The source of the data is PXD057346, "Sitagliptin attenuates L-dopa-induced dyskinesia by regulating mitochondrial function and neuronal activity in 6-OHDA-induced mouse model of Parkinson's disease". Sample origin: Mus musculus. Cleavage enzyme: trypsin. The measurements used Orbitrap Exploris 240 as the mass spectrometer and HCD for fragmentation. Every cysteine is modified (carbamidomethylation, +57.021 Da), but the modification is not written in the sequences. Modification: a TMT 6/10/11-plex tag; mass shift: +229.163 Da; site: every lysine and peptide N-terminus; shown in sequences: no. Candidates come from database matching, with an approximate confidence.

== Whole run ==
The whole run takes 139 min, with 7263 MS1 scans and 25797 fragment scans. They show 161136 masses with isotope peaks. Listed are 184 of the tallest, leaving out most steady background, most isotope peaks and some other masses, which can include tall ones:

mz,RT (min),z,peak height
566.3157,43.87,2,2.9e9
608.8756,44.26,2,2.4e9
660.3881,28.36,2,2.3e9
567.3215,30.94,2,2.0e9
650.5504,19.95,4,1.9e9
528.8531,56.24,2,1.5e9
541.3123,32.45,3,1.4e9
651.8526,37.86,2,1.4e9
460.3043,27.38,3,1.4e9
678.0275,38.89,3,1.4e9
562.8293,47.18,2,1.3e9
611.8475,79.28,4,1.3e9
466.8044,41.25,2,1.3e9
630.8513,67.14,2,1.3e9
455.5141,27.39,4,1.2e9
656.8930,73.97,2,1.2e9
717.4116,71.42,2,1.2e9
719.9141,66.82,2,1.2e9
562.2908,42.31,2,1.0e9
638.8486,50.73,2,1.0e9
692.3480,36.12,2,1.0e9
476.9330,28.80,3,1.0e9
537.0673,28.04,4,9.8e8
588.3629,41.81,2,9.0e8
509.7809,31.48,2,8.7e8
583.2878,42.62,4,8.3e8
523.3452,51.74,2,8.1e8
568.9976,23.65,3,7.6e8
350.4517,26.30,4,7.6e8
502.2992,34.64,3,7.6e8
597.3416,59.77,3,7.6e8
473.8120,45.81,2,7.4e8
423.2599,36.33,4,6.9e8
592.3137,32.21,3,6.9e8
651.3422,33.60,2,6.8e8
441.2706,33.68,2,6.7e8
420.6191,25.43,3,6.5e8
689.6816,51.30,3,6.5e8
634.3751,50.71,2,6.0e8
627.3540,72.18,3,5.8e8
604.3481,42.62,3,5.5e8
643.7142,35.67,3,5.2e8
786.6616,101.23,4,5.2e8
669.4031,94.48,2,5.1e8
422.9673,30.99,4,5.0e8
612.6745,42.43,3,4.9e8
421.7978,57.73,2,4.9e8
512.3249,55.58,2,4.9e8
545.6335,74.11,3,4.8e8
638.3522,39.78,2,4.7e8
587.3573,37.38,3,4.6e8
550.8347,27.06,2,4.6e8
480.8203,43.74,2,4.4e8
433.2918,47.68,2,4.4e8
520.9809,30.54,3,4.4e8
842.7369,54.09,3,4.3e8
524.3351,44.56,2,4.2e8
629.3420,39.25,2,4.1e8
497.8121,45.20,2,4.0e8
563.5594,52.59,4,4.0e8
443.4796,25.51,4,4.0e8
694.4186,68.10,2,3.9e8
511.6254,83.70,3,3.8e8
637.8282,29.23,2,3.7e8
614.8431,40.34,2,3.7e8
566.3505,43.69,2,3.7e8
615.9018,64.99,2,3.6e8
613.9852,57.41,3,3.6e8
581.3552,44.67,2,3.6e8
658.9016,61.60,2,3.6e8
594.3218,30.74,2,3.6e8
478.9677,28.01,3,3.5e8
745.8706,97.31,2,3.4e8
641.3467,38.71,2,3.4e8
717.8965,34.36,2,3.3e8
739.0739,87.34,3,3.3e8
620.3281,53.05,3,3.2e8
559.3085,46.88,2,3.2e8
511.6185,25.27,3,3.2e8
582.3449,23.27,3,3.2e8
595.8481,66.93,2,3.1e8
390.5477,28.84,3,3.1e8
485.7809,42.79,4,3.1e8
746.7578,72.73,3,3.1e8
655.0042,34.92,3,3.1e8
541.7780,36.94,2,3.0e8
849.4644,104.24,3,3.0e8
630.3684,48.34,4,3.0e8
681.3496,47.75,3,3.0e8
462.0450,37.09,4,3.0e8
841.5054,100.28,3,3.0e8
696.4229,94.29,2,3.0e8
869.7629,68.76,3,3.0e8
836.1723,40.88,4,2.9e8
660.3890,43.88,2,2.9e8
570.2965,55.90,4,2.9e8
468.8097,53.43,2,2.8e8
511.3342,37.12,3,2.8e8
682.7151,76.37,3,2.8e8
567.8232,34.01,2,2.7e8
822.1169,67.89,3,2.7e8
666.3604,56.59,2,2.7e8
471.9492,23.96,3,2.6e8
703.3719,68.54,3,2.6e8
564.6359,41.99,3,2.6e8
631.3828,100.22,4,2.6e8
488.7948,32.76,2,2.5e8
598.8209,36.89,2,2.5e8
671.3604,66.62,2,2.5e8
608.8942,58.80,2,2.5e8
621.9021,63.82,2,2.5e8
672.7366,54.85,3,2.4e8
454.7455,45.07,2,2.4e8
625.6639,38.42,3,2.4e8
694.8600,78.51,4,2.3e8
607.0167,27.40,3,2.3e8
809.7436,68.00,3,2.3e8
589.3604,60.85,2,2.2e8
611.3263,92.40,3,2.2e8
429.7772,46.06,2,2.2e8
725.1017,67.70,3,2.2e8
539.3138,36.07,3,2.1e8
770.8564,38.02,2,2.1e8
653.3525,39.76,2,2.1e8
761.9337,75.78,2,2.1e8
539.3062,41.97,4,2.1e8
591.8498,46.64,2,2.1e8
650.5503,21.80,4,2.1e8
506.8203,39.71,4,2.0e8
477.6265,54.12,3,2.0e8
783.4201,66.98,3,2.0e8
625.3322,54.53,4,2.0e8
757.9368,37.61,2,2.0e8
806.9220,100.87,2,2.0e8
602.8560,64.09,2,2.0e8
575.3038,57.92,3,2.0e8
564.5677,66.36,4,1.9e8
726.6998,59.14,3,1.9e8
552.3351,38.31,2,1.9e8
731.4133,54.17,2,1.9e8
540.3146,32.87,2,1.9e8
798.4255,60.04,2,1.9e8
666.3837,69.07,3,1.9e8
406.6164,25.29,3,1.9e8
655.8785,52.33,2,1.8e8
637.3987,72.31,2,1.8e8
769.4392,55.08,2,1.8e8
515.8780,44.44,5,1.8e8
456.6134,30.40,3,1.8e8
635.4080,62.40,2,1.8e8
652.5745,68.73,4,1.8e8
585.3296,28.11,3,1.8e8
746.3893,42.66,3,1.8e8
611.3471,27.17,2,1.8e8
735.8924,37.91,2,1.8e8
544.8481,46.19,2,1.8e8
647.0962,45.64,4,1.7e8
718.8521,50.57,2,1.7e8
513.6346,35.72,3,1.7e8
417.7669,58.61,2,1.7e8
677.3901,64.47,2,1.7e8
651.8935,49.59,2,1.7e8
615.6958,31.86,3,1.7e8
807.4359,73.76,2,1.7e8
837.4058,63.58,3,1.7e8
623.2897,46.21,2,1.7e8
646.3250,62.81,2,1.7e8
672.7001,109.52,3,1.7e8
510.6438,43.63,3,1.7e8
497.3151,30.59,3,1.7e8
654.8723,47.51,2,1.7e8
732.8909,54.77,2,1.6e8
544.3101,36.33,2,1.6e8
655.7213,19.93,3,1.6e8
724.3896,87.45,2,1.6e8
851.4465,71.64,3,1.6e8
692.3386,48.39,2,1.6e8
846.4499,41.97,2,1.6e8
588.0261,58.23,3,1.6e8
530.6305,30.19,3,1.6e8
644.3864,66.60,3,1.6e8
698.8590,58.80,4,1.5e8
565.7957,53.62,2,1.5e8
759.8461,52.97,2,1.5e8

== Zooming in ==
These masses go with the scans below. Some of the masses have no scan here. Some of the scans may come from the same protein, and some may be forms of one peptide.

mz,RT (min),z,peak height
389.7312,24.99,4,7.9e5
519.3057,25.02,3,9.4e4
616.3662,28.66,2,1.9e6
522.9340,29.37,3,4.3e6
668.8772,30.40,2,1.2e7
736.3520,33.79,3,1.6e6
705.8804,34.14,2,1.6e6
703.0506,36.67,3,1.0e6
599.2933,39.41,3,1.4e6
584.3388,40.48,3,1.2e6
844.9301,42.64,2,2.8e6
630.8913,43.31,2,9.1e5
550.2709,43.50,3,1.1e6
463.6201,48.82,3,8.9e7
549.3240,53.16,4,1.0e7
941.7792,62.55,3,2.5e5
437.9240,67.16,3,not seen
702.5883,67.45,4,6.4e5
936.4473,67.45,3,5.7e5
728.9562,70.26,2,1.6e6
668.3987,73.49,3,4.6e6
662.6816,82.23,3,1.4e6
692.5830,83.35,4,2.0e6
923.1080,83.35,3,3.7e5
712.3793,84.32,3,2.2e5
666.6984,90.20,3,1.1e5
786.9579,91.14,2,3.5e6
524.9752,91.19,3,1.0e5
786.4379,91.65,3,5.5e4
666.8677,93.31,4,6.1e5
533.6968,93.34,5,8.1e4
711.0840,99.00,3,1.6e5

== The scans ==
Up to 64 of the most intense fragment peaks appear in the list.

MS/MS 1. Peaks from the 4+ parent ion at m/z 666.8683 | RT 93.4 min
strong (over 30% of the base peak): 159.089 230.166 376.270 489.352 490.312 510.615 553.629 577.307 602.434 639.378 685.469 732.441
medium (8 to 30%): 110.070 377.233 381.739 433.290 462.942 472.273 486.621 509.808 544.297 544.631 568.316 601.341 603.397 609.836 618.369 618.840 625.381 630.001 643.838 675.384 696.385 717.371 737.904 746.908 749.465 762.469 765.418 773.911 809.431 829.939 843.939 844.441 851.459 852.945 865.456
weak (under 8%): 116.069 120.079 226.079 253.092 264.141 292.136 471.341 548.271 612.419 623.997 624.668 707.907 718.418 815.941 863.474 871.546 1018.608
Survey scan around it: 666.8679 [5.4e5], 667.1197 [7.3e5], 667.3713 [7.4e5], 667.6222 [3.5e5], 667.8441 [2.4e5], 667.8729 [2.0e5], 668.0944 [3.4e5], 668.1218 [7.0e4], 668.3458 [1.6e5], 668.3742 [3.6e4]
Fragment ions: y1 +K (376.270), y2 +L (489.352), y3 +I (602.434), y4 +M[Oxidation] (749.465), y7^2+ +EAW (568.316), b1 +F (377.233), b2 +L (490.312), b3 +L (603.397), b4 +E (732.441), b5 +M (863.474), b7^2+ +GK (639.378), b8^2+ +H (707.907), b8^3+ (472.273), b9^2+ +D (765.418), b9^3+ (510.615), b10^2+ +E (829.939), b10^3+ (553.629), b11^2+ +A (865.456), b11^3+ (577.307), y2-H2O (471.341), y4-CH4SO (685.469), y5-CH4SO (871.546), int HD (253.092), imm H (110.070), imm F (120.079), imm W (159.089), whole tag (230.166)
Plausible peptides:
- FLLEMGKHDEAWM[Oxidation]ILK (prob. 99%)

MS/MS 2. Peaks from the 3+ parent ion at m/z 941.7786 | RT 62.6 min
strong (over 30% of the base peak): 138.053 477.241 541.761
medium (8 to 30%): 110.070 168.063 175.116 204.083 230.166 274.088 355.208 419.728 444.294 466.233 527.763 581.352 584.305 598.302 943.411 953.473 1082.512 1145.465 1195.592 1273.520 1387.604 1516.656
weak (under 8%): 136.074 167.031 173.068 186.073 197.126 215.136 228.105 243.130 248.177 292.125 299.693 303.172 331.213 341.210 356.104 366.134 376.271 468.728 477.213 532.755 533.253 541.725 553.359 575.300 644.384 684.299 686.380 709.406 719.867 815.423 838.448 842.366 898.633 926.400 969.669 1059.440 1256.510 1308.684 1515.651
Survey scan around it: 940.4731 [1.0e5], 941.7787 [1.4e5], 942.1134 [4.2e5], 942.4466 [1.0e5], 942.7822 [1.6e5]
Fragment ions: y1 +R (175.116), y2 +Q (303.172), y3 +Y (466.233), y4 +W[Dioxidation] (684.299), y6 +GT (842.366), y7 +T (943.411), y9 +SD (1145.465), y10 +Q (1273.520), y12 +EI (1515.651), b1 +T (331.213), b2 +I (444.294), b3 +H (581.352), b4 +Q (709.406), b4^2+ (355.208), b5 +E (838.448), b5^2+ (419.728), b6 +D (953.473), b6^2+ (477.241), b7 +E (1082.512), b7^2+ (541.761), b8 +L (1195.592), b8^2+ (598.302), b9 +I (1308.684), b6-NH3^2+ (468.728), b7-H2O^2+ (532.755), a3 (553.359), int EL-CO (215.136), int EL (243.130), int YQ (292.125), imm H (110.070), imm Y (136.074), whole tag (230.166), y12 M+1 (1516.656)
Plausible peptides:
- TIHQEDELIEIQSDTGTW[Dioxidation]YQR (prob. 90%)

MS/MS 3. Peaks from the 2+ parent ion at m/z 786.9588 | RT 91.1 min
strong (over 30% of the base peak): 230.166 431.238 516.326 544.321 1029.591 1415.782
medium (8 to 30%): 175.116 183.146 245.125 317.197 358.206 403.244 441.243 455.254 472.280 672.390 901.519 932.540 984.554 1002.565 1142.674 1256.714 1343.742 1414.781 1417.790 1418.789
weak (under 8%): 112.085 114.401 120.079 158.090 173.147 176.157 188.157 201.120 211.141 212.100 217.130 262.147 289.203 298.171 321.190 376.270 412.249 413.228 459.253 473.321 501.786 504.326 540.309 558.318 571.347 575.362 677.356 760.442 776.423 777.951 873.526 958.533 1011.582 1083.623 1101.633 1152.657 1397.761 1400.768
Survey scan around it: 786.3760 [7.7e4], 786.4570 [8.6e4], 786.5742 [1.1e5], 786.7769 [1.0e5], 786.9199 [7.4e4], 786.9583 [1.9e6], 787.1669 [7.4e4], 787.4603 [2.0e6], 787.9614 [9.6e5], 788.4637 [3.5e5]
Fragment ions: y1 +R (175.116), y2 +S (262.147), y4 +PL (472.280), y5 +V (571.347), y6 +T (672.390), y8 +FI (932.540), y9 +P (1029.591), y10 +I (1142.674), y11 +N (1256.714), b1 +S (317.197), b2 +N (431.238), b3 +I (544.321), b6 +PFI (901.519), b7 +T (1002.565), b8 +V (1101.633), y1-NH3 (158.090), y3-NH3 (358.206), y4-NH3 (455.254), y9-H2O (1011.582), b2-H2O (413.228), b7-H2O (984.554), b8-H2O (1083.623), a1 (289.203), a2 (403.244), a3 (516.326), a6 (873.526), parent-H2O^2+ (777.951), int IP-CO (183.146), int TV (201.120), int IP (211.141), int PF-CO (217.130), int PF (245.125), int TVP (298.171), int PFIT (459.253), int PFITV (558.318), imm R-NH3 (112.085), imm F (120.079), whole tag (230.166)
Plausible peptides:
- SNIPFITVPLSR (prob. 99%)

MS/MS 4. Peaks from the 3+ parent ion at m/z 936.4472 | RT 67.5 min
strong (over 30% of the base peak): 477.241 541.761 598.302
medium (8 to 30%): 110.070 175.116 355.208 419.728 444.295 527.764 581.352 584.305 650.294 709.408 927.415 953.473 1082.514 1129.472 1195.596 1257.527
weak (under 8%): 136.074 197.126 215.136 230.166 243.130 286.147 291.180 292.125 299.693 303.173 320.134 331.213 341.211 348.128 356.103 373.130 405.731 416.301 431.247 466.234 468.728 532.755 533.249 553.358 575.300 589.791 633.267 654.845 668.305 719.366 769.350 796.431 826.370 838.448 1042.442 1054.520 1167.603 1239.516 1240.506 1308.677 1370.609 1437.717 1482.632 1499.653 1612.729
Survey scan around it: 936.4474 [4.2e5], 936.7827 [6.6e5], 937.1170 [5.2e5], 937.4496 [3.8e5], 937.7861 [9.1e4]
Against scan 2, this peptide measures about 15.99 Da lighter. Shared peaks include that scan's b7, b7^2+, b8, b8^2+, b9, y1, y2 and y3. Shifted by that mass: scan 2's y4 to 668.305, y6 to 826.370, y7 to 927.415, y9 to 1129.472, y10 to 1257.527.
Fragment ions: y1 +R (175.116), y2 +Q (303.173), y3 +Y (466.234), y4 +W[Oxidation] (668.305), y5 +T (769.350), y6 +G (826.370), y7 +T (927.415), y8 +D (1042.442), y9 +S (1129.472), y10 +Q (1257.527), y11 +I (1370.609), y12 +E (1499.653), y13 +I (1612.729), b1 +T (331.213), b2 +I (444.295), b3 +H (581.352), b3^2+ (291.180), b4 +Q (709.408), b4^2+ (355.208), b5 +E (838.448), b5^2+ (419.728), b6 +D (953.473), b6^2+ (477.241), b7 +E (1082.514), b7^2+ (541.761), b8 +L (1195.596), b8^2+ (598.302), b9 +I (1308.677), b9^2+ (654.845), b10 +E (1437.717), b10^2+ (719.366), y2-NH3 (286.147), y4-H2O (650.294), y10-H2O (1239.516), y10-NH3 (1240.506), y12-NH3 (1482.632), b6-NH3^2+ (468.728), b7-H2O^2+ (532.755), b7-NH3^2+ (533.249), b8-NH3^2+ (589.791), a2 (416.301), a3 (553.358), a7 (1054.520), a8 (1167.603), int EL-CO (215.136), int EL (243.130), int YQ (292.125), int QED (373.130), imm H (110.070), imm Y (136.074), whole tag (230.166)
Plausible peptides:
- TIHQEDELIEIQSDTGTW[Oxidation]YQR (prob. 90%)

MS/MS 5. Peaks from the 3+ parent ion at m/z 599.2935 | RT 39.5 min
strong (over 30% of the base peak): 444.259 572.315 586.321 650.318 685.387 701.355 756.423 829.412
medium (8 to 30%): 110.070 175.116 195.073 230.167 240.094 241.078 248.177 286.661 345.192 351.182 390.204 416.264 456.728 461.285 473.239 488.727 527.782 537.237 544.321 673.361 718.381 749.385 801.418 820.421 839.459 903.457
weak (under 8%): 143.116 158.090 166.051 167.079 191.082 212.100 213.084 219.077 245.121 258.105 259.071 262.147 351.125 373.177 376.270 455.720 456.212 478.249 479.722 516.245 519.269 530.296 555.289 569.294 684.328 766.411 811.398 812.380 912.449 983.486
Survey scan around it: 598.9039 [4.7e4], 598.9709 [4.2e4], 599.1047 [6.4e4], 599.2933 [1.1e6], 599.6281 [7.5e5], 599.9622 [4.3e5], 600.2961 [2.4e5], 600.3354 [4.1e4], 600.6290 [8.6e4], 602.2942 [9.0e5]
Fragment ions: y1 +R (175.116), y2 +S (262.147), y3 +Q (390.204), y4 +M[Oxidation] (537.237), y5 +L (650.318), y6 +V (749.385), y7 +A (820.421), b1 +D (345.192), b2 +V (444.259), b3 +Q (572.315), b4 +E (701.355), b5 +Q (829.412), y1-NH3 (158.090), y2-NH3 (245.121), y3-NH3 (373.177), y4-CH4SO (473.239), y5-CH4SO (586.321), y6-CH4SO (685.387), y7-CH4SO (756.423), y8-CH4SO (903.457), b3-NH3 (555.289), b4-NH3 (684.328), b5-H2O (811.398), b5-NH3 (812.380), b6-CH4SO (912.449), b7-CH4SO (983.486), a2 (416.264), a3 (544.321), a4 (673.361), a5 (801.418), int M[Oxidation]A-CO (191.082), int M[Oxidation]A (219.077), int QE-H2O (240.094), int QE (258.105), whole tag (230.167)
Plausible peptides:
- DVQEQM[Oxidation]AVLM[Oxidation]QSR (prob. 99%)

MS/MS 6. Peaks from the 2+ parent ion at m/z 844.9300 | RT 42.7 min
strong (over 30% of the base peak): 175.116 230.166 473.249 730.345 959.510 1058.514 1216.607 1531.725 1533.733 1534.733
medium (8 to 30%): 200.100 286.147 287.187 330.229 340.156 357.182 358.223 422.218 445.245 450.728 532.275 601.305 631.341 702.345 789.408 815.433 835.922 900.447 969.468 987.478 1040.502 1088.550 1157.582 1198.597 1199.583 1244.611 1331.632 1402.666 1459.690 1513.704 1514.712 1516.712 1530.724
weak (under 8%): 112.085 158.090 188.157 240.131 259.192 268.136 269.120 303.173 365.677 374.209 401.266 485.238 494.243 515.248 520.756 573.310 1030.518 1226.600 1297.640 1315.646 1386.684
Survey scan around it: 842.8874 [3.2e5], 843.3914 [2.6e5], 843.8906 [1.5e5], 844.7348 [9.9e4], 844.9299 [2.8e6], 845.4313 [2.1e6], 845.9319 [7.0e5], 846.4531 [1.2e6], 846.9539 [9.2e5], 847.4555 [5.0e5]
Fragment ions: y1 +R (175.116), y2 +Q (303.173), y3 +A (374.209), y4 +A (445.245), y5 +S (532.275), y6 +V (631.341), y8 +SA (789.408), y10 +IG (959.510), y11 +E (1088.550), y12 +Q (1216.607), y13 +D (1331.632), y14 +A (1402.666), b1 +G (287.187), b2 +A (358.223), b3 +D (473.249), b4 +Q (601.305), b5 +E (730.345), b7 +IG (900.447), b8 +S (987.478), b9 +A (1058.514), b10 +V (1157.582), b11 +S (1244.611), b12 +A (1315.646), b13 +A (1386.684), y1-NH3 (158.090), y2-NH3 (286.147), y3-NH3 (357.182), y5-NH3 (515.248), y12-H2O (1198.597), y12-NH3 (1199.583), b8-H2O (969.468), b9-H2O (1040.502), b11-H2O (1226.600), b12-H2O (1297.640), a1 (259.192), a2 (330.229), a4 (573.310), a5 (702.345), a9 (1030.518), parent-H2O^2+ (835.922), int AQ (200.100), imm R-NH3 (112.085), whole tag (230.166)
Plausible peptides:
- GADQEIGSAVSAAQR (prob. 99%)

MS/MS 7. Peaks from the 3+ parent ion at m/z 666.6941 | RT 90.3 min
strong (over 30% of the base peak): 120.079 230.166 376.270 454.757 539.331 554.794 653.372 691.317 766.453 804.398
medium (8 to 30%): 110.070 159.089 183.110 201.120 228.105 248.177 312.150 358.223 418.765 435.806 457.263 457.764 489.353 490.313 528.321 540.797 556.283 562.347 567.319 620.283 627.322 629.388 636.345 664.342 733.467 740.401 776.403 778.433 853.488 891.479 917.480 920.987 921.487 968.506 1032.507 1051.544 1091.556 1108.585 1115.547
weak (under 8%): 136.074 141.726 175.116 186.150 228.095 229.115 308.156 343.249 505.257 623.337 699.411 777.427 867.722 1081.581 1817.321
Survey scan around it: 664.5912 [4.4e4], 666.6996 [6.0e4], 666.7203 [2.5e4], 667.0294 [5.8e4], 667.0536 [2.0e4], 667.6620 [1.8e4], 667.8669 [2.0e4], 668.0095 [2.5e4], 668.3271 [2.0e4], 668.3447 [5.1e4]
Fragment ions: y1 +K (376.270), y2 +Y (539.331), y3 +N (653.372), y4 +I (766.453), b1 +Q (358.223), b2 +M[Oxidation] (505.257), b3 +N[Deamidated] (620.283), b4 +A (691.317), b5 +I (804.398), b6 +I (917.480), b7 +D (1032.507), y3-NH3 (636.345), b3-CH4SO (556.283), b4-CH4SO (627.322), b5-CH4SO (740.401), b6-CH4SO (853.488), b7-CH4SO (968.506), b8-H2O (1115.547), a5 (776.403), int TV-H2O (183.110), int TV (201.120), int ID (229.115), imm Y (136.074), whole tag (230.166)
Plausible peptides:
- QM[Oxidation]N[Deamidated]AIIDTVINYK (prob. 99%)

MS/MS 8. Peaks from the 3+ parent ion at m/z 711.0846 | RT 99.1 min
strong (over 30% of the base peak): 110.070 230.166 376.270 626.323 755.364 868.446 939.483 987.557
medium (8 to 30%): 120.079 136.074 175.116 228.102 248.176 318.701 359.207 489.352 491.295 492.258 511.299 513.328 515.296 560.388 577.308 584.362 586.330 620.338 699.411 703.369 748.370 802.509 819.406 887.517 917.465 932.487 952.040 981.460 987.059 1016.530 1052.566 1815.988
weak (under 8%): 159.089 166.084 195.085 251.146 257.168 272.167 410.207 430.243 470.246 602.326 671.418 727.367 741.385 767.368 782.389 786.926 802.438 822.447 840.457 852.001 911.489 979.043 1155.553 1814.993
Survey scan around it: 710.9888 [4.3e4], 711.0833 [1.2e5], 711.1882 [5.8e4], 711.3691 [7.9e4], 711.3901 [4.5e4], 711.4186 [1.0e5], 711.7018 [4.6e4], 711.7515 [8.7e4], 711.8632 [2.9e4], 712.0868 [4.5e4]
Fragment ions: y1 +K (376.270), y2 +L (489.352), y3 +A (560.388), y5 +LE (802.509), b1 +E (359.207), b2 +A (430.243), b3 +F (577.308), b5 +GN (748.370), b6 +A (819.406), b7 +L (932.487), y4-H2O (671.418), imm F (120.079), whole tag (230.166)
Plausible peptides:
- EAFGNALLQRLEALK (prob. 99%)

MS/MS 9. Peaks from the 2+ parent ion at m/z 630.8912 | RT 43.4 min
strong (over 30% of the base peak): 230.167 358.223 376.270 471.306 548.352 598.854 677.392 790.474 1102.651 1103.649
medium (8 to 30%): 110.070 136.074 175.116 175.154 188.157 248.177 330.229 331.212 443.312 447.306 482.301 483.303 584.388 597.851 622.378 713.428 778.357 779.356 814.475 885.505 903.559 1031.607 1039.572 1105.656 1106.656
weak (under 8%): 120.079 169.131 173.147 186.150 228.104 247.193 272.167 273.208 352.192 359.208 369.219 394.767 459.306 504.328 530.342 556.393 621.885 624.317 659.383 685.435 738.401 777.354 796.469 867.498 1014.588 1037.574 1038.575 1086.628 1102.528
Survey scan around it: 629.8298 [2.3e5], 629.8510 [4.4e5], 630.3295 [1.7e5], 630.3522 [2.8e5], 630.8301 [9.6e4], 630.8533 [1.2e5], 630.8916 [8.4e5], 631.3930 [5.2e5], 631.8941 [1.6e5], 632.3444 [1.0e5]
Fragment ions: y1 +K (376.270), y2 +A (447.306), y3 +T (548.352), y4 +E (677.392), y5 +I (790.474), y6 +I (903.559), b1 +Q (358.223), b2 +I (471.306), b3 +I (584.388), b4 +E (713.428), b5 +T (814.475), b6 +A (885.505), y3-H2O (530.342), y4-H2O (659.383), b5-H2O (796.469), b6-H2O (867.498), a1 (330.229), a2 (443.312), a3 (556.393), a4 (685.435), parent-H2O^2+ (621.885), parent-NH3^2+ (622.378), whole tag (230.167)
Plausible peptides:
- QIIETAK (prob. 99%)

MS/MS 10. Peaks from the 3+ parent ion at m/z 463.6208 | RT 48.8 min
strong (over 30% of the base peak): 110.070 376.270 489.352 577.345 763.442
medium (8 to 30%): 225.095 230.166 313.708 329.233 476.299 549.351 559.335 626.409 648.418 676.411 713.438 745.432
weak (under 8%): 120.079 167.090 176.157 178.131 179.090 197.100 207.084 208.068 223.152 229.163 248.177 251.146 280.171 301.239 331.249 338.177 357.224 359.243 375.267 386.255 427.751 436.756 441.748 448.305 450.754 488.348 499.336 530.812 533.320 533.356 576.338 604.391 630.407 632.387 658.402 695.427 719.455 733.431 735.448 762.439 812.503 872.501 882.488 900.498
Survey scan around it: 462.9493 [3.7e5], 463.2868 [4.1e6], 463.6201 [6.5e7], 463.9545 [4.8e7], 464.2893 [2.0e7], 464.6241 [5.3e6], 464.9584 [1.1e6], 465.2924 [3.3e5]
Fragment ions: y1 +K (376.270), y2 +I (489.352), y3 +H (626.409), y3^2+ (313.708), y4 +S (713.438), y4^2+ (357.224), y5 +V (812.503), y7^2+ +FT (530.812), b1 +V (329.233), b2 +F (476.299), b3 +T (577.345), b4 +V (676.411), b5 +S (763.442), b6 +H (900.498), b6^2+ (450.754), y1-NH3 (359.243), y4-H2O (695.427), b3-H2O (559.335), b4-H2O (658.402), b5-H2O (745.432), b6-H2O (882.488), b6-H2O^2+ (441.748), a1 (301.239), a2 (448.305), a3 (549.351), a4 (648.418), a5 (735.448), a6 (872.501), int SH-CO (197.100), int SH-H2O (207.084), int HI-CO (223.152), int SH (225.095), int HI (251.146), int SHI (338.177), imm H (110.070), imm F (120.079), whole tag (230.166)
Plausible peptides:
- VFTVSHIK (prob. 99%)

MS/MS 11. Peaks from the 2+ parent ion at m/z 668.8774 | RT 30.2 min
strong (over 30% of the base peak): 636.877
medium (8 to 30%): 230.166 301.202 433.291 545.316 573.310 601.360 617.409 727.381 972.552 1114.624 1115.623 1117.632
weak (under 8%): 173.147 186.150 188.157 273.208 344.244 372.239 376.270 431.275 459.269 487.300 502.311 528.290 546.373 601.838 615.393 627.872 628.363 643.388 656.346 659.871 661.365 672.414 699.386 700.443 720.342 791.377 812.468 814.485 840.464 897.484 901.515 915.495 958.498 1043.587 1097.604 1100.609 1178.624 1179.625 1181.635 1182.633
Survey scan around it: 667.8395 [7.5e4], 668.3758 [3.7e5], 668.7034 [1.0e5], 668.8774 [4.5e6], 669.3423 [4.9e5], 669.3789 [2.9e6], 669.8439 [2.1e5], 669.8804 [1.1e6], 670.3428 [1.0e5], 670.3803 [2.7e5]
Fragment ions: y1 +K (376.270), y2 +G (433.291), y3 +L (546.373), y4 +A (617.409), b1 +A (301.202), b2 +A (372.239), b3 +S (459.269), b4 +N (573.310), b5 +M[Oxidation] (720.342), b6 +A (791.377), y5-CH4SO (700.443), y6-CH4SO (814.485), y7-CH4SO (901.515), y8-CH4SO (972.552), b5-CH4SO (656.346), b6-CH4SO (727.381), b7-CH4SO (840.464), b8-CH4SO (897.484), a1 (273.208), a2 (344.244), a3 (431.275), a4 (545.316), parent-CH4SO^2+ (636.877), parent-H2O^2+ (659.871), whole tag (230.166)
Plausible peptides:
- AASNM[Oxidation]ALGK (prob. 99%)

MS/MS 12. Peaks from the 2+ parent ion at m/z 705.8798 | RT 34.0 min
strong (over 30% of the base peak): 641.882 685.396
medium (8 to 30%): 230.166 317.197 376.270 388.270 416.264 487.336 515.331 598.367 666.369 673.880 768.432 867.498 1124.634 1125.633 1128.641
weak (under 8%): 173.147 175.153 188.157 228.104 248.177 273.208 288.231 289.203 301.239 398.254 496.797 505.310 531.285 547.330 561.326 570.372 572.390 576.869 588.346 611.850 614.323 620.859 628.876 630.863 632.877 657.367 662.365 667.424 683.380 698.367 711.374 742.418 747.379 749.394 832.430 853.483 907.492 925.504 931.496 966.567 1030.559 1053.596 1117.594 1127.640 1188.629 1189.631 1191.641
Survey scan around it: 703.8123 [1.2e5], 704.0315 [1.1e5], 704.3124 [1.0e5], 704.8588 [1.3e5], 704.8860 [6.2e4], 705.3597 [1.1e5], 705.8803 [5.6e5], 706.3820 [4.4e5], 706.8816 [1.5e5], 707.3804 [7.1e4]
Fragment ions: y1 +K (376.270), y2 +E (505.310), y4 +PM[Oxidation] (749.394), b1 +S (317.197), b2 +V (416.264), b3 +V (515.331), b4 +M[Oxidation] (662.365), y3-CH4SO (588.346), y4-CH4SO (685.396), y5-CH4SO (832.430), y6-CH4SO (931.496), y7-CH4SO (1030.559), b2-H2O (398.254), b4-CH4SO (598.367), a1 (289.203), a2 (388.270), a3 (487.336), parent-CH4SO^2+ (673.880), whole tag (230.166)
Plausible peptides:
- SVVM[Oxidation]PM[Oxidation]EK (prob. 99%)

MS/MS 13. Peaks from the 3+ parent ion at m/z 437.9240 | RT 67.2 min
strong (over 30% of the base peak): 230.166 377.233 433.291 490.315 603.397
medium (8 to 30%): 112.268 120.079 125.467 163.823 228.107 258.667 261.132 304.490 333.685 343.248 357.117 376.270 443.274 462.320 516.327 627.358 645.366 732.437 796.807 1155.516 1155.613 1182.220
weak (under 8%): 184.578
Against scan 1, the neutral mass is about 1352.69 Da lighter. The peaks in common include scan 1's b1, b2, b3, b4 and y1.
Fragment ions: y1 +K (376.270), y2 +G (433.291), b1 +F (377.233), b2 +L (490.315), b3 +L (603.397), b4 +E (732.437), y3-CH4SO (516.327), y4-CH4SO (645.366), a2 (462.320), imm F (120.079), whole tag (230.166)
Plausible peptides:
- FLLEM[Oxidation]GK (prob. 99%)

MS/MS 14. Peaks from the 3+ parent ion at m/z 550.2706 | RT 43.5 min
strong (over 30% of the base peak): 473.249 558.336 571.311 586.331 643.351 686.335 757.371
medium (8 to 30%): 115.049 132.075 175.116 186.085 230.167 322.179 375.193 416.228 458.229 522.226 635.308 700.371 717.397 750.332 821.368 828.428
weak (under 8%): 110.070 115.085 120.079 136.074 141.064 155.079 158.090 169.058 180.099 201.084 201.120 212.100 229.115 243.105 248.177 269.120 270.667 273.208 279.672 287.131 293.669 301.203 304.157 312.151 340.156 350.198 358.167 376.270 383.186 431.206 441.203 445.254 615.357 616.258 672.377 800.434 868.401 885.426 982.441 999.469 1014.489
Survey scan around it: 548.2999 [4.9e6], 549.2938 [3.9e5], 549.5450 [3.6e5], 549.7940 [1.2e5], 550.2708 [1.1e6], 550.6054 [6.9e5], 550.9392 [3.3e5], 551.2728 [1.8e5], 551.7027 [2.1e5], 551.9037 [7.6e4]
Fragment ions: y1 +R (175.116), y2 +E (304.157), y3 +A (375.193), y4 +M[Oxidation] (522.226), y5 +L (635.308), y6 +D (750.332), y7 +A (821.368), b1 +A (301.203), b2 +D (416.228), b3 +G (473.249), b4 +L (586.331), b5 +G (643.351), b6 +G (700.371), b7 +Q (828.428), b9 +AD (1014.489), y1-NH3 (158.090), y2-NH3 (287.131), y3-NH3 (358.167), y4-CH4SO (458.229), y5-CH4SO (571.311), y6-CH4SO (686.335), y7-CH4SO (757.371), y8-CH4SO (885.426), y10-CH4SO (999.469), a1 (273.208), a3 (445.254), a4 (558.336), a5 (615.357), a6 (672.377), a7 (800.434), int GG (115.049), int GQ (186.085), int AE (201.084), int DL-CO (201.120), int DL (229.115), int GGQ (243.105), whole tag (230.167)
Plausible peptides:
- ADGLGGQADLM[Oxidation]AER (prob. 99%)

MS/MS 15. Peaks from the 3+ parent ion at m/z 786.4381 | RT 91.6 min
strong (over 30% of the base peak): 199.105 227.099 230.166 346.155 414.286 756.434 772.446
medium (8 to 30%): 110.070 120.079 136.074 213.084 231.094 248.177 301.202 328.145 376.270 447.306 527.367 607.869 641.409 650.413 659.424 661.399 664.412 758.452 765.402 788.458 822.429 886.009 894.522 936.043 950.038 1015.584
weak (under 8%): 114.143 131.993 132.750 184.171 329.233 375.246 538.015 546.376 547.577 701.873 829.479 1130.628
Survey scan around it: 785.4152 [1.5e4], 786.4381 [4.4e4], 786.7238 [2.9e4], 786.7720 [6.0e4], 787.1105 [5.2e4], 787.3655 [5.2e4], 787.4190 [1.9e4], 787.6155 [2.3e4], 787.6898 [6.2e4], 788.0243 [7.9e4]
Fragment ions: y3 +PET (346.155), b1 +A (301.202), b2 +I (414.286), b3 +L (527.367), b4 +N (641.409), b5 +D (756.434), b7^2+ +TK (607.869), b8^2+ +L (664.412), b10^2+ +TD (772.446), b12^2+ +IN (886.009), b13^2+ +Q (950.038), y2-H2O (231.094), y3-H2O (328.145), int PE-CO (199.105), int PE (227.099), whole tag (230.166)
Plausible peptides:
- AILNDTKLTDINQLPET (prob. 99%)

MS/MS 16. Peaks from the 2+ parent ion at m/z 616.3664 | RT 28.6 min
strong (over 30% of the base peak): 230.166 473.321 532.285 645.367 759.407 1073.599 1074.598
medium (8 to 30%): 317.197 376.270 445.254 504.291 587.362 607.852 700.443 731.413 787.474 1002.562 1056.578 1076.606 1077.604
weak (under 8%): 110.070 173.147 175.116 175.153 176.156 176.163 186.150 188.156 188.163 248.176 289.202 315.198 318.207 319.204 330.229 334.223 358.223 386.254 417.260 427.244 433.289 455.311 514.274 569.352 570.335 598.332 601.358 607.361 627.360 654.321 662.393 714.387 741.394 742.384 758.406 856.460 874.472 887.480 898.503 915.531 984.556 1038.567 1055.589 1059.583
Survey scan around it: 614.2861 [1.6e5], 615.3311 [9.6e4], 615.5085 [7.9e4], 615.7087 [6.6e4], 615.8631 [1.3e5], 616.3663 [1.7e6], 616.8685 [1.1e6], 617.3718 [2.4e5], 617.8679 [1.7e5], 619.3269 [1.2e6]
Fragment ions: y1 +K (376.270), y2 +P (473.321), y3 +N (587.362), y4 +L (700.443), y5 +S (787.474), y6 +Q (915.531), b1 +S (317.197), b2 +Q (445.254), b3 +S (532.285), b4 +L (645.367), b5 +N (759.407), b6 +P (856.460), y2-H2O (455.311), y3-H2O (569.352), y3-NH3 (570.335), y6-NH3 (898.503), b2-H2O (427.244), b3-H2O (514.274), b4-H2O (627.360), b5-H2O (741.394), b5-NH3 (742.384), a1 (289.202), a2 (417.260), a3 (504.291), a5 (731.413), parent-H2O^2+ (607.361), parent-NH3^2+ (607.852), whole tag (230.166)
Plausible peptides:
- SQSLNPK (prob. 99%)

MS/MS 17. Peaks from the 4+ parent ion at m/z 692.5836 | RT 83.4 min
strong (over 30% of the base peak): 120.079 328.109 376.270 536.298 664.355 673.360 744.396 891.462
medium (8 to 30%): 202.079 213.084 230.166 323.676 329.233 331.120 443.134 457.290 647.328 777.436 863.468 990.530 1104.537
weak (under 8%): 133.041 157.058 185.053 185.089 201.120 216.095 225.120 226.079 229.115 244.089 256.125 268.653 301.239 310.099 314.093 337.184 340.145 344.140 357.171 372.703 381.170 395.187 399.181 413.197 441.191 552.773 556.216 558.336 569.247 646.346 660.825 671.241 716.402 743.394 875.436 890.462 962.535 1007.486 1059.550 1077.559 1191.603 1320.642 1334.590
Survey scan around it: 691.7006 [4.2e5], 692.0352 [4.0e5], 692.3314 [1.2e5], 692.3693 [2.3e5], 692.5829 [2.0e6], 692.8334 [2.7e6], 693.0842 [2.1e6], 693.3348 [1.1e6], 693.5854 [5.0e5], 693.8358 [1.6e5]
Fragment ions: y1 +K (376.270), y2 +C (536.298), y2^2+ (268.653), y3 +Q (664.355), y4 +L (777.436), y6 +DD (1007.486), y7 +P (1104.537), y7^2+ (552.773), y9 +DD (1334.590), b1 +V (329.233), b2 +Q (457.290), b3 +T (558.336), b4 +D (673.360), b5 +A (744.396), b6 +F (891.462), b7 +V (990.530), b8 +S (1077.559), b9 +N (1191.603), b10 +E (1320.642), y3-H2O (646.346), y3-NH3 (647.328), y5-NH3 (875.436), b8-H2O (1059.550), a1 (301.239), a5 (716.402), a6 (863.468), a7 (962.535), int DP-CO (185.089), int LD-CO (201.120), int SN (202.079), int DP (213.084), int NE-CO (216.095), int NE-H2O (226.079), int LD (229.115), int NE (244.089), int DDP (328.109), int SNE (331.120), int LDD (344.140), int NEL (357.171), int LDDP (441.191), int DDPD (443.134), int PDDLQ (569.247), imm F (120.079), imm C(cam) (133.041), whole tag (230.166)
Plausible peptides:
- VQTDAFVSNELDDPDDLQCK (prob. 99%)

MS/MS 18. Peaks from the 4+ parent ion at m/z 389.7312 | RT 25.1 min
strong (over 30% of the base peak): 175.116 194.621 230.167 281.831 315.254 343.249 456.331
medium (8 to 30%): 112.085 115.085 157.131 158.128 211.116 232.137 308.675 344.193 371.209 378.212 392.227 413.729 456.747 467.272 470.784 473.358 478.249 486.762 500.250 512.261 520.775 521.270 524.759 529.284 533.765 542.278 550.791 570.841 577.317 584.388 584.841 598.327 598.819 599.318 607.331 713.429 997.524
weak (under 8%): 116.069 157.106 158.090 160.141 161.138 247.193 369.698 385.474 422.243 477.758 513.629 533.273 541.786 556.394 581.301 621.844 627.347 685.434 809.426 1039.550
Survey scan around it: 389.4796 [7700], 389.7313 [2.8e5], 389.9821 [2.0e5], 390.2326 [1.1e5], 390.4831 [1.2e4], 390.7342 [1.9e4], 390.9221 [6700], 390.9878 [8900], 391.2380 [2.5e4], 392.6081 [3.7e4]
Fragment ions: y1 +R (175.116), y3^2+ +GR (194.621), y5^2+ +VE (308.675), y7^2+ +AR (422.243), y7^3+ (281.831), y8^2+ +E (486.762), y9^2+ +Q (550.791), y10^2+ +L (607.331), b1 +I (343.249), b2 +L (456.331), b3 +Q (584.388), b4 +E (713.429), b6^2+ +AR (470.784), b8^2+ +VE (584.841), y1-H2O (157.106), y1-NH3 (158.090), y3-NH3 (371.209), y4-NH3 (500.250), y5-NH3 (599.318), y6-NH3^2+ (378.212), y7-NH3^2+ (413.729), y8-H2O^2+ (477.758), y8-NH3^2+ (478.249), y9-H2O^2+ (541.786), y9-NH3^2+ (542.278), y10-H2O^2+ (598.327), y10-NH3^2+ (598.819), a1 (315.254), a3 (556.394), a4 (685.434), parent-NH3^4+ (385.474), imm R-NH3 (112.085), whole tag (230.167)
Plausible peptides:
- ILQEARVEGRR (prob. 99%)

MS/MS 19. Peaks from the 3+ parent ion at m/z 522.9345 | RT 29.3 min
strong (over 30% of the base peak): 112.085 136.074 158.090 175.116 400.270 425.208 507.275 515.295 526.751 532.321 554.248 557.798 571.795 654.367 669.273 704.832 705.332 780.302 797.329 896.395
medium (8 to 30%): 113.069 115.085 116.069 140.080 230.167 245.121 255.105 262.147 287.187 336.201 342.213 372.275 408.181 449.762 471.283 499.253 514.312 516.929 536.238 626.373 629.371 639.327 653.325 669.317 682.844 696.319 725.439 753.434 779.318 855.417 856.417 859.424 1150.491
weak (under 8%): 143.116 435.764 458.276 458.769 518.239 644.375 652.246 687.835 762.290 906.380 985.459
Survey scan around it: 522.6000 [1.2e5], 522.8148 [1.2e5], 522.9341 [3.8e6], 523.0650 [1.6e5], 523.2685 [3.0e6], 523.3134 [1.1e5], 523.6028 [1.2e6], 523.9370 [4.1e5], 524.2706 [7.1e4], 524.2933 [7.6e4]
Fragment ions: y1 +R (175.116), y2 +S (262.147), y3 +Y (425.208), y4 +E (554.248), y5 +D (669.273), y6 +Q (797.329), y7 +V (896.395), y8^2+ +R (526.751), b1 +G (287.187), b2 +L (400.270), b3 +D (515.295), b4^2+ +R (336.201), b6^2+ +VQ (449.762), b7^2+ +D (507.275), b8^2+ +E (571.795), b9^2+ +Y (653.325), y1-NH3 (158.090), y2-NH3 (245.121), y3-NH3 (408.181), y4-H2O (536.238), y5-NH3 (652.246), y6-H2O (779.318), y6-NH3 (780.302), y8-NH3^2+ (518.239), y9-NH3 (1150.491), b4-NH3 (654.367), b5-NH3 (753.434), b10-H2O^2+ (687.835), a2 (372.275), parent-H2O^3+ (516.929), int DRVQ (499.253), imm R-NH3 (112.085), imm Y (136.074), whole tag (230.167)
Plausible peptides:
- GLDRVQDEYSR (prob. 99%)

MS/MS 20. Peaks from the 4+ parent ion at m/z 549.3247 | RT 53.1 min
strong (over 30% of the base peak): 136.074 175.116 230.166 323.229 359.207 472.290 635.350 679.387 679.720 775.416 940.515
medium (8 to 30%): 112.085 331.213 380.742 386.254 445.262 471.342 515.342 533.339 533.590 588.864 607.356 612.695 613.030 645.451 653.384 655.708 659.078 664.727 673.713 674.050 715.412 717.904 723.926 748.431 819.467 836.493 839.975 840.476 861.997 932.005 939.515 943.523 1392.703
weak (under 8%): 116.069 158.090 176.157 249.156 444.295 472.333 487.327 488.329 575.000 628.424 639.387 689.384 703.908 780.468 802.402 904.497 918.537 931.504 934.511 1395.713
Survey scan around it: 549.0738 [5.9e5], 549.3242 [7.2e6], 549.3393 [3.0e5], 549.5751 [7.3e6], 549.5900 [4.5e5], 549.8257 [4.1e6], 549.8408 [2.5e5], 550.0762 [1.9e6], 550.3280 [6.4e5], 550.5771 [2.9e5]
Fragment ions: y1 +R (175.116), y3 +LK (645.451), y3^2+ (323.229), y4^2+ +D (380.742), y5^2+ +E (445.262), y8^2+ +AKE (723.926), y9^2+ +L (780.468), y10^2+ +Y (861.997), y10^3+ (575.000), y11^2+ +L (918.537), y11^3+ (612.695), b1 +E (359.207), b2 +L (472.290), b3 +Y (635.350), b4 +L (748.431), b5 +A (819.467), b6^2+ +K (588.864), b7^2+ +E (653.384), b8^2+ +E (717.904), b9^2+ +D (775.416), y1-NH3 (158.090), y2-NH3 (515.342), y3-NH3 (628.424), y8-NH3^2+ (715.412), a1 (331.213), a2 (444.295), a3 (607.356), int LK (471.342), imm R-NH3 (112.085), imm Y (136.074), whole tag (230.166), y11^3+ M+1 (613.030)
Plausible peptides:
- ELYLAKEEDLKR (prob. 99%)

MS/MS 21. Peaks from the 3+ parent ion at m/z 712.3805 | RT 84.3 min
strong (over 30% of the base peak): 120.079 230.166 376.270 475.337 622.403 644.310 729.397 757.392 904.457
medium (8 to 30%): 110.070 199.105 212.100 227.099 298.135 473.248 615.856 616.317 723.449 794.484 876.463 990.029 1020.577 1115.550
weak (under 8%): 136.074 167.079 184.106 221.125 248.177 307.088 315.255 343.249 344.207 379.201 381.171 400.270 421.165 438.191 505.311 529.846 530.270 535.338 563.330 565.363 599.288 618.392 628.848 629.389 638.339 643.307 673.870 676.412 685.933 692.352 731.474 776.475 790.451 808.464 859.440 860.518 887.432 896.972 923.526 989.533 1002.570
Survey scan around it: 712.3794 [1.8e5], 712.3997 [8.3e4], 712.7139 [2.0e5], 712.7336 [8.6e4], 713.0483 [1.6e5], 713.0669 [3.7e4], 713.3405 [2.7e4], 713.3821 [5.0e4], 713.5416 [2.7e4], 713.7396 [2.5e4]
Fragment ions: y1 +K (376.270), y2 +V (475.337), y3 +F (622.403), y4 +T (723.449), y5 +A (794.484), y6 +E (923.526), y7 +P (1020.577), b1 +N (344.207), b2 +E (473.248), b3 +G (530.270), b4 +N (644.310), b5 +I (757.392), b6 +F (904.457), b8 +PN (1115.550), y5-H2O (776.475), y7-H2O (1002.570), b6-NH3 (887.432), a4 (616.317), a5 (729.397), a6 (876.463), int PN-CO (184.106), int PE-CO (199.105), int PN (212.100), int PE (227.099), int PEA (298.135), int PNPE (438.191), imm F (120.079), whole tag (230.166)
Plausible peptides:
- NEGNIFPNPEATFVK (prob. 99%)

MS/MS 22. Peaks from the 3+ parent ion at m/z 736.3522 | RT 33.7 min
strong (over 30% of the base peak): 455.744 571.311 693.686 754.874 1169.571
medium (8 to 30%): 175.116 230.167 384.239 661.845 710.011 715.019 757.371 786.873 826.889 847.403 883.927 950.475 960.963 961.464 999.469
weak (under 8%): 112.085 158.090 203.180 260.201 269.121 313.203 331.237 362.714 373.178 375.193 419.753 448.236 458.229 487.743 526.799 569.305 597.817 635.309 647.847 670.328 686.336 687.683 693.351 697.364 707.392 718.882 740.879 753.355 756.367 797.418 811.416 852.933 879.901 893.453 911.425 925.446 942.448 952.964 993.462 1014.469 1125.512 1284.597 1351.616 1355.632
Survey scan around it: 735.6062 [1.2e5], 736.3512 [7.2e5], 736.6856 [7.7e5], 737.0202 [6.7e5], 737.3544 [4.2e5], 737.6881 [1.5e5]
Against scan 14, the neutral mass is about 558.24 Da heavier. The peaks in common include that scan's y1, y3 and y5.
Fragment ions: y1 +R (175.116), y3 +AE (375.193), y5 +LM[Oxidation] (635.309), b2 +M[Oxidation]A (448.236), b7^2+ (487.743), b14^2+ (786.873), y1-NH3 (158.090), y4-CH4SO (458.229), y5-CH4SO (571.311), y6-CH4SO (686.336), y7-CH4SO (757.371), y9-CH4SO (942.448), y10-CH4SO (999.469), y12-CH4SO (1169.571), y13-CH4SO (1284.597), y14-CH4SO (1355.632), b2-CH4SO (384.239), b8-NH3 (1014.469), parent-CH4SO^3+ (715.019), imm R-NH3 (112.085), whole tag (230.167)
Plausible peptides:
- M[Oxidation]APSRADGLGGQADLM[Oxidation]AER (prob. 90%)

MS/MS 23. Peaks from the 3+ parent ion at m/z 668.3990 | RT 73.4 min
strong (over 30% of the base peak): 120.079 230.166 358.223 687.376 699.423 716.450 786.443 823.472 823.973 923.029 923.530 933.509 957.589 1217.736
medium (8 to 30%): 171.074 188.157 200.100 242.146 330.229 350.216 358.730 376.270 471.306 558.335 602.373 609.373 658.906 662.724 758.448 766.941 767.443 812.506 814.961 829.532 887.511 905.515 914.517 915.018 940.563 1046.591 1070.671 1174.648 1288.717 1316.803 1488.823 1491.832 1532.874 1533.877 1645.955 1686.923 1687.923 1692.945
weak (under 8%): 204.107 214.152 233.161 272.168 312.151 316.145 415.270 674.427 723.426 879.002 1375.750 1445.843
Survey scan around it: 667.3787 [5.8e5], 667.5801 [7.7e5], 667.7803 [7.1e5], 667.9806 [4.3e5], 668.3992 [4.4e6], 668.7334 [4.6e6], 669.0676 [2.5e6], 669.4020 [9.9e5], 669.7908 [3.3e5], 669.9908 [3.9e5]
Fragment ions: y1 +K (376.270), y4 +PSR (716.450), y4^2+ (358.730), y5 +L (829.532), y5^2+ (415.270), y6 +Q (957.589), y7 +I (1070.671), y8 +F (1217.736), y8^2+ (609.373), y9 +V (1316.803), y9^2+ (658.906), y10 +E (1445.843), y10^2+ (723.426), y11 +S (1532.874), y11^2+ (766.941), y12 +L (1645.955), b1 +Q (358.223), b2 +L (471.306), b3 +S (558.335), b4 +E (687.376), b5 +V (786.443), b6 +F (933.509), b7 +I (1046.591), b8 +Q (1174.648), y3-NH3 (602.373), y4-NH3 (699.423), y4-NH3^2+ (350.216), y5-NH3 (812.506), y6-NH3 (940.563), y12-NH3^2+ (814.961), a1 (330.229), a5 (758.448), a6 (905.515), parent-NH3^3+ (662.724), int IQ-CO (214.152), int IQ (242.146), int SEV (316.145), imm F (120.079), whole tag (230.166), y11^2+ M+1 (767.443), y11 M+1 (1533.877)
Plausible peptides:
- QLSEVFIQLPSRK (prob. 99%)

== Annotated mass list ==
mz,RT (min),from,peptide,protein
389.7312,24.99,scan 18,ILQEARVEGRR,Eif2b4
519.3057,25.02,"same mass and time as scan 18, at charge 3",ILQEARVEGRR,Eif2b4
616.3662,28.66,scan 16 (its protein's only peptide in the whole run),SQSLNPK,Brip1os (rests on one peptide)
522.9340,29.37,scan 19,GLDRVQDEYSR,Sv2a
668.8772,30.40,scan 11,AASNM[Oxidation]ALGK,Ppp5c
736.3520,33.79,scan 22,M[Oxidation]APSRADGLGGQADLM[Oxidation]AER,Sv2b
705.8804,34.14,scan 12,SVVM[Oxidation]PM[Oxidation]EK,Rabep1
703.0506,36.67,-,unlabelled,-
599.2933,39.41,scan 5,DVQEQM[Oxidation]AVLM[Oxidation]QSR,Rabep1
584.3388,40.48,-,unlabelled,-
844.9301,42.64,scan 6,GADQEIGSAVSAAQR,Eif2b4
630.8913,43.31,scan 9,QIIETAK,Smarca2
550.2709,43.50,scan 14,ADGLGGQADLM[Oxidation]AER,Sv2b
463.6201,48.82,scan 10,VFTVSHIK,Sv2b
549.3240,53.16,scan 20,ELYLAKEEDLKR,Rabep1
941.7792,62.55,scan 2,TIHQEDELIEIQSDTGTW[Dioxidation]YQR,Sv2a
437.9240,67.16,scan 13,FLLEM[Oxidation]GK,Sv2b
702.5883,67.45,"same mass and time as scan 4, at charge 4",TIHQEDELIEIQSDTGTW[Oxidation]YQR,Sv2a
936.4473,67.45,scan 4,TIHQEDELIEIQSDTGTW[Oxidation]YQR,Sv2a
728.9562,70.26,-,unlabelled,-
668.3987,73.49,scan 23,QLSEVFIQLPSRK,Smarca2 (or a close relative)
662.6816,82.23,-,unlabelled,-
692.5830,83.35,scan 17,VQTDAFVSNELDDPDDLQCK,Eif2b4
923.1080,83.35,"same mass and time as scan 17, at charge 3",VQTDAFVSNELDDPDDLQCK,Eif2b4
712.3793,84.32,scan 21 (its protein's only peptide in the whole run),NEGNIFPNPEATFVK,Supt16h (rests on one peptide)
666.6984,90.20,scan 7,QM[Oxidation]N[Deamidated]AIIDTVINYK,Smarca2
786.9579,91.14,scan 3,SNIPFITVPLSR,Aldh18a1
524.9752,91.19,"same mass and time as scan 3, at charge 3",SNIPFITVPLSR,Aldh18a1
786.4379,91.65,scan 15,AILNDTKLTDINQLPET,Rabep1
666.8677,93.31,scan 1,FLLEMGKHDEAWM[Oxidation]ILK,Sv2b
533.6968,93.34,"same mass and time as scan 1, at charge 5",FLLEMGKHDEAWM[Oxidation]ILK,Sv2b
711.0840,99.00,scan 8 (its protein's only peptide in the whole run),EAFGNALLQRLEALK,Gskip (rests on one peptide)

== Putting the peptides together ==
- Scans 1, 10, 13, 14 and 22: 5 peptides of Synaptic vesicle glycoprotein 2B (Sv2b, Q8BG39). These scans cover residues 66-84, 303-318 and 334-341 of its 683 residues.
- Scans 2, 4 and 19: 2 peptides of Synaptic vesicle glycoprotein 2A (Sv2a, Q9JIS5). These scans cover residues 33-43 and 399-419 of its 742 residues.
- Scans 5, 12, 15 and 20: 4 peptides of Rab GTPase-binding effector protein 1 (Rabep1, O35551). These scans cover residues 48-59, 186-193, 623-635 and 846-862 of its 862 residues.
- Scans 6, 17 and 18: 3 peptides of Translation initiation factor eIF2B subunit delta (Eif2b4, Q61749). These scans cover residues 55-69, 346-356 and 448-467 of its 524 residues.
- Scans 7, 9 and 23: 3 peptides of SWI/SNF-related matrix-associated actin-dependent regulator of chromatin subfamily A member 2 (Smarca2, Q6DIC0). These scans cover residues 681-687, 1391-1403 and 1409-1421 of its 1577 residues. 1 of the peptides could also come from a close relative.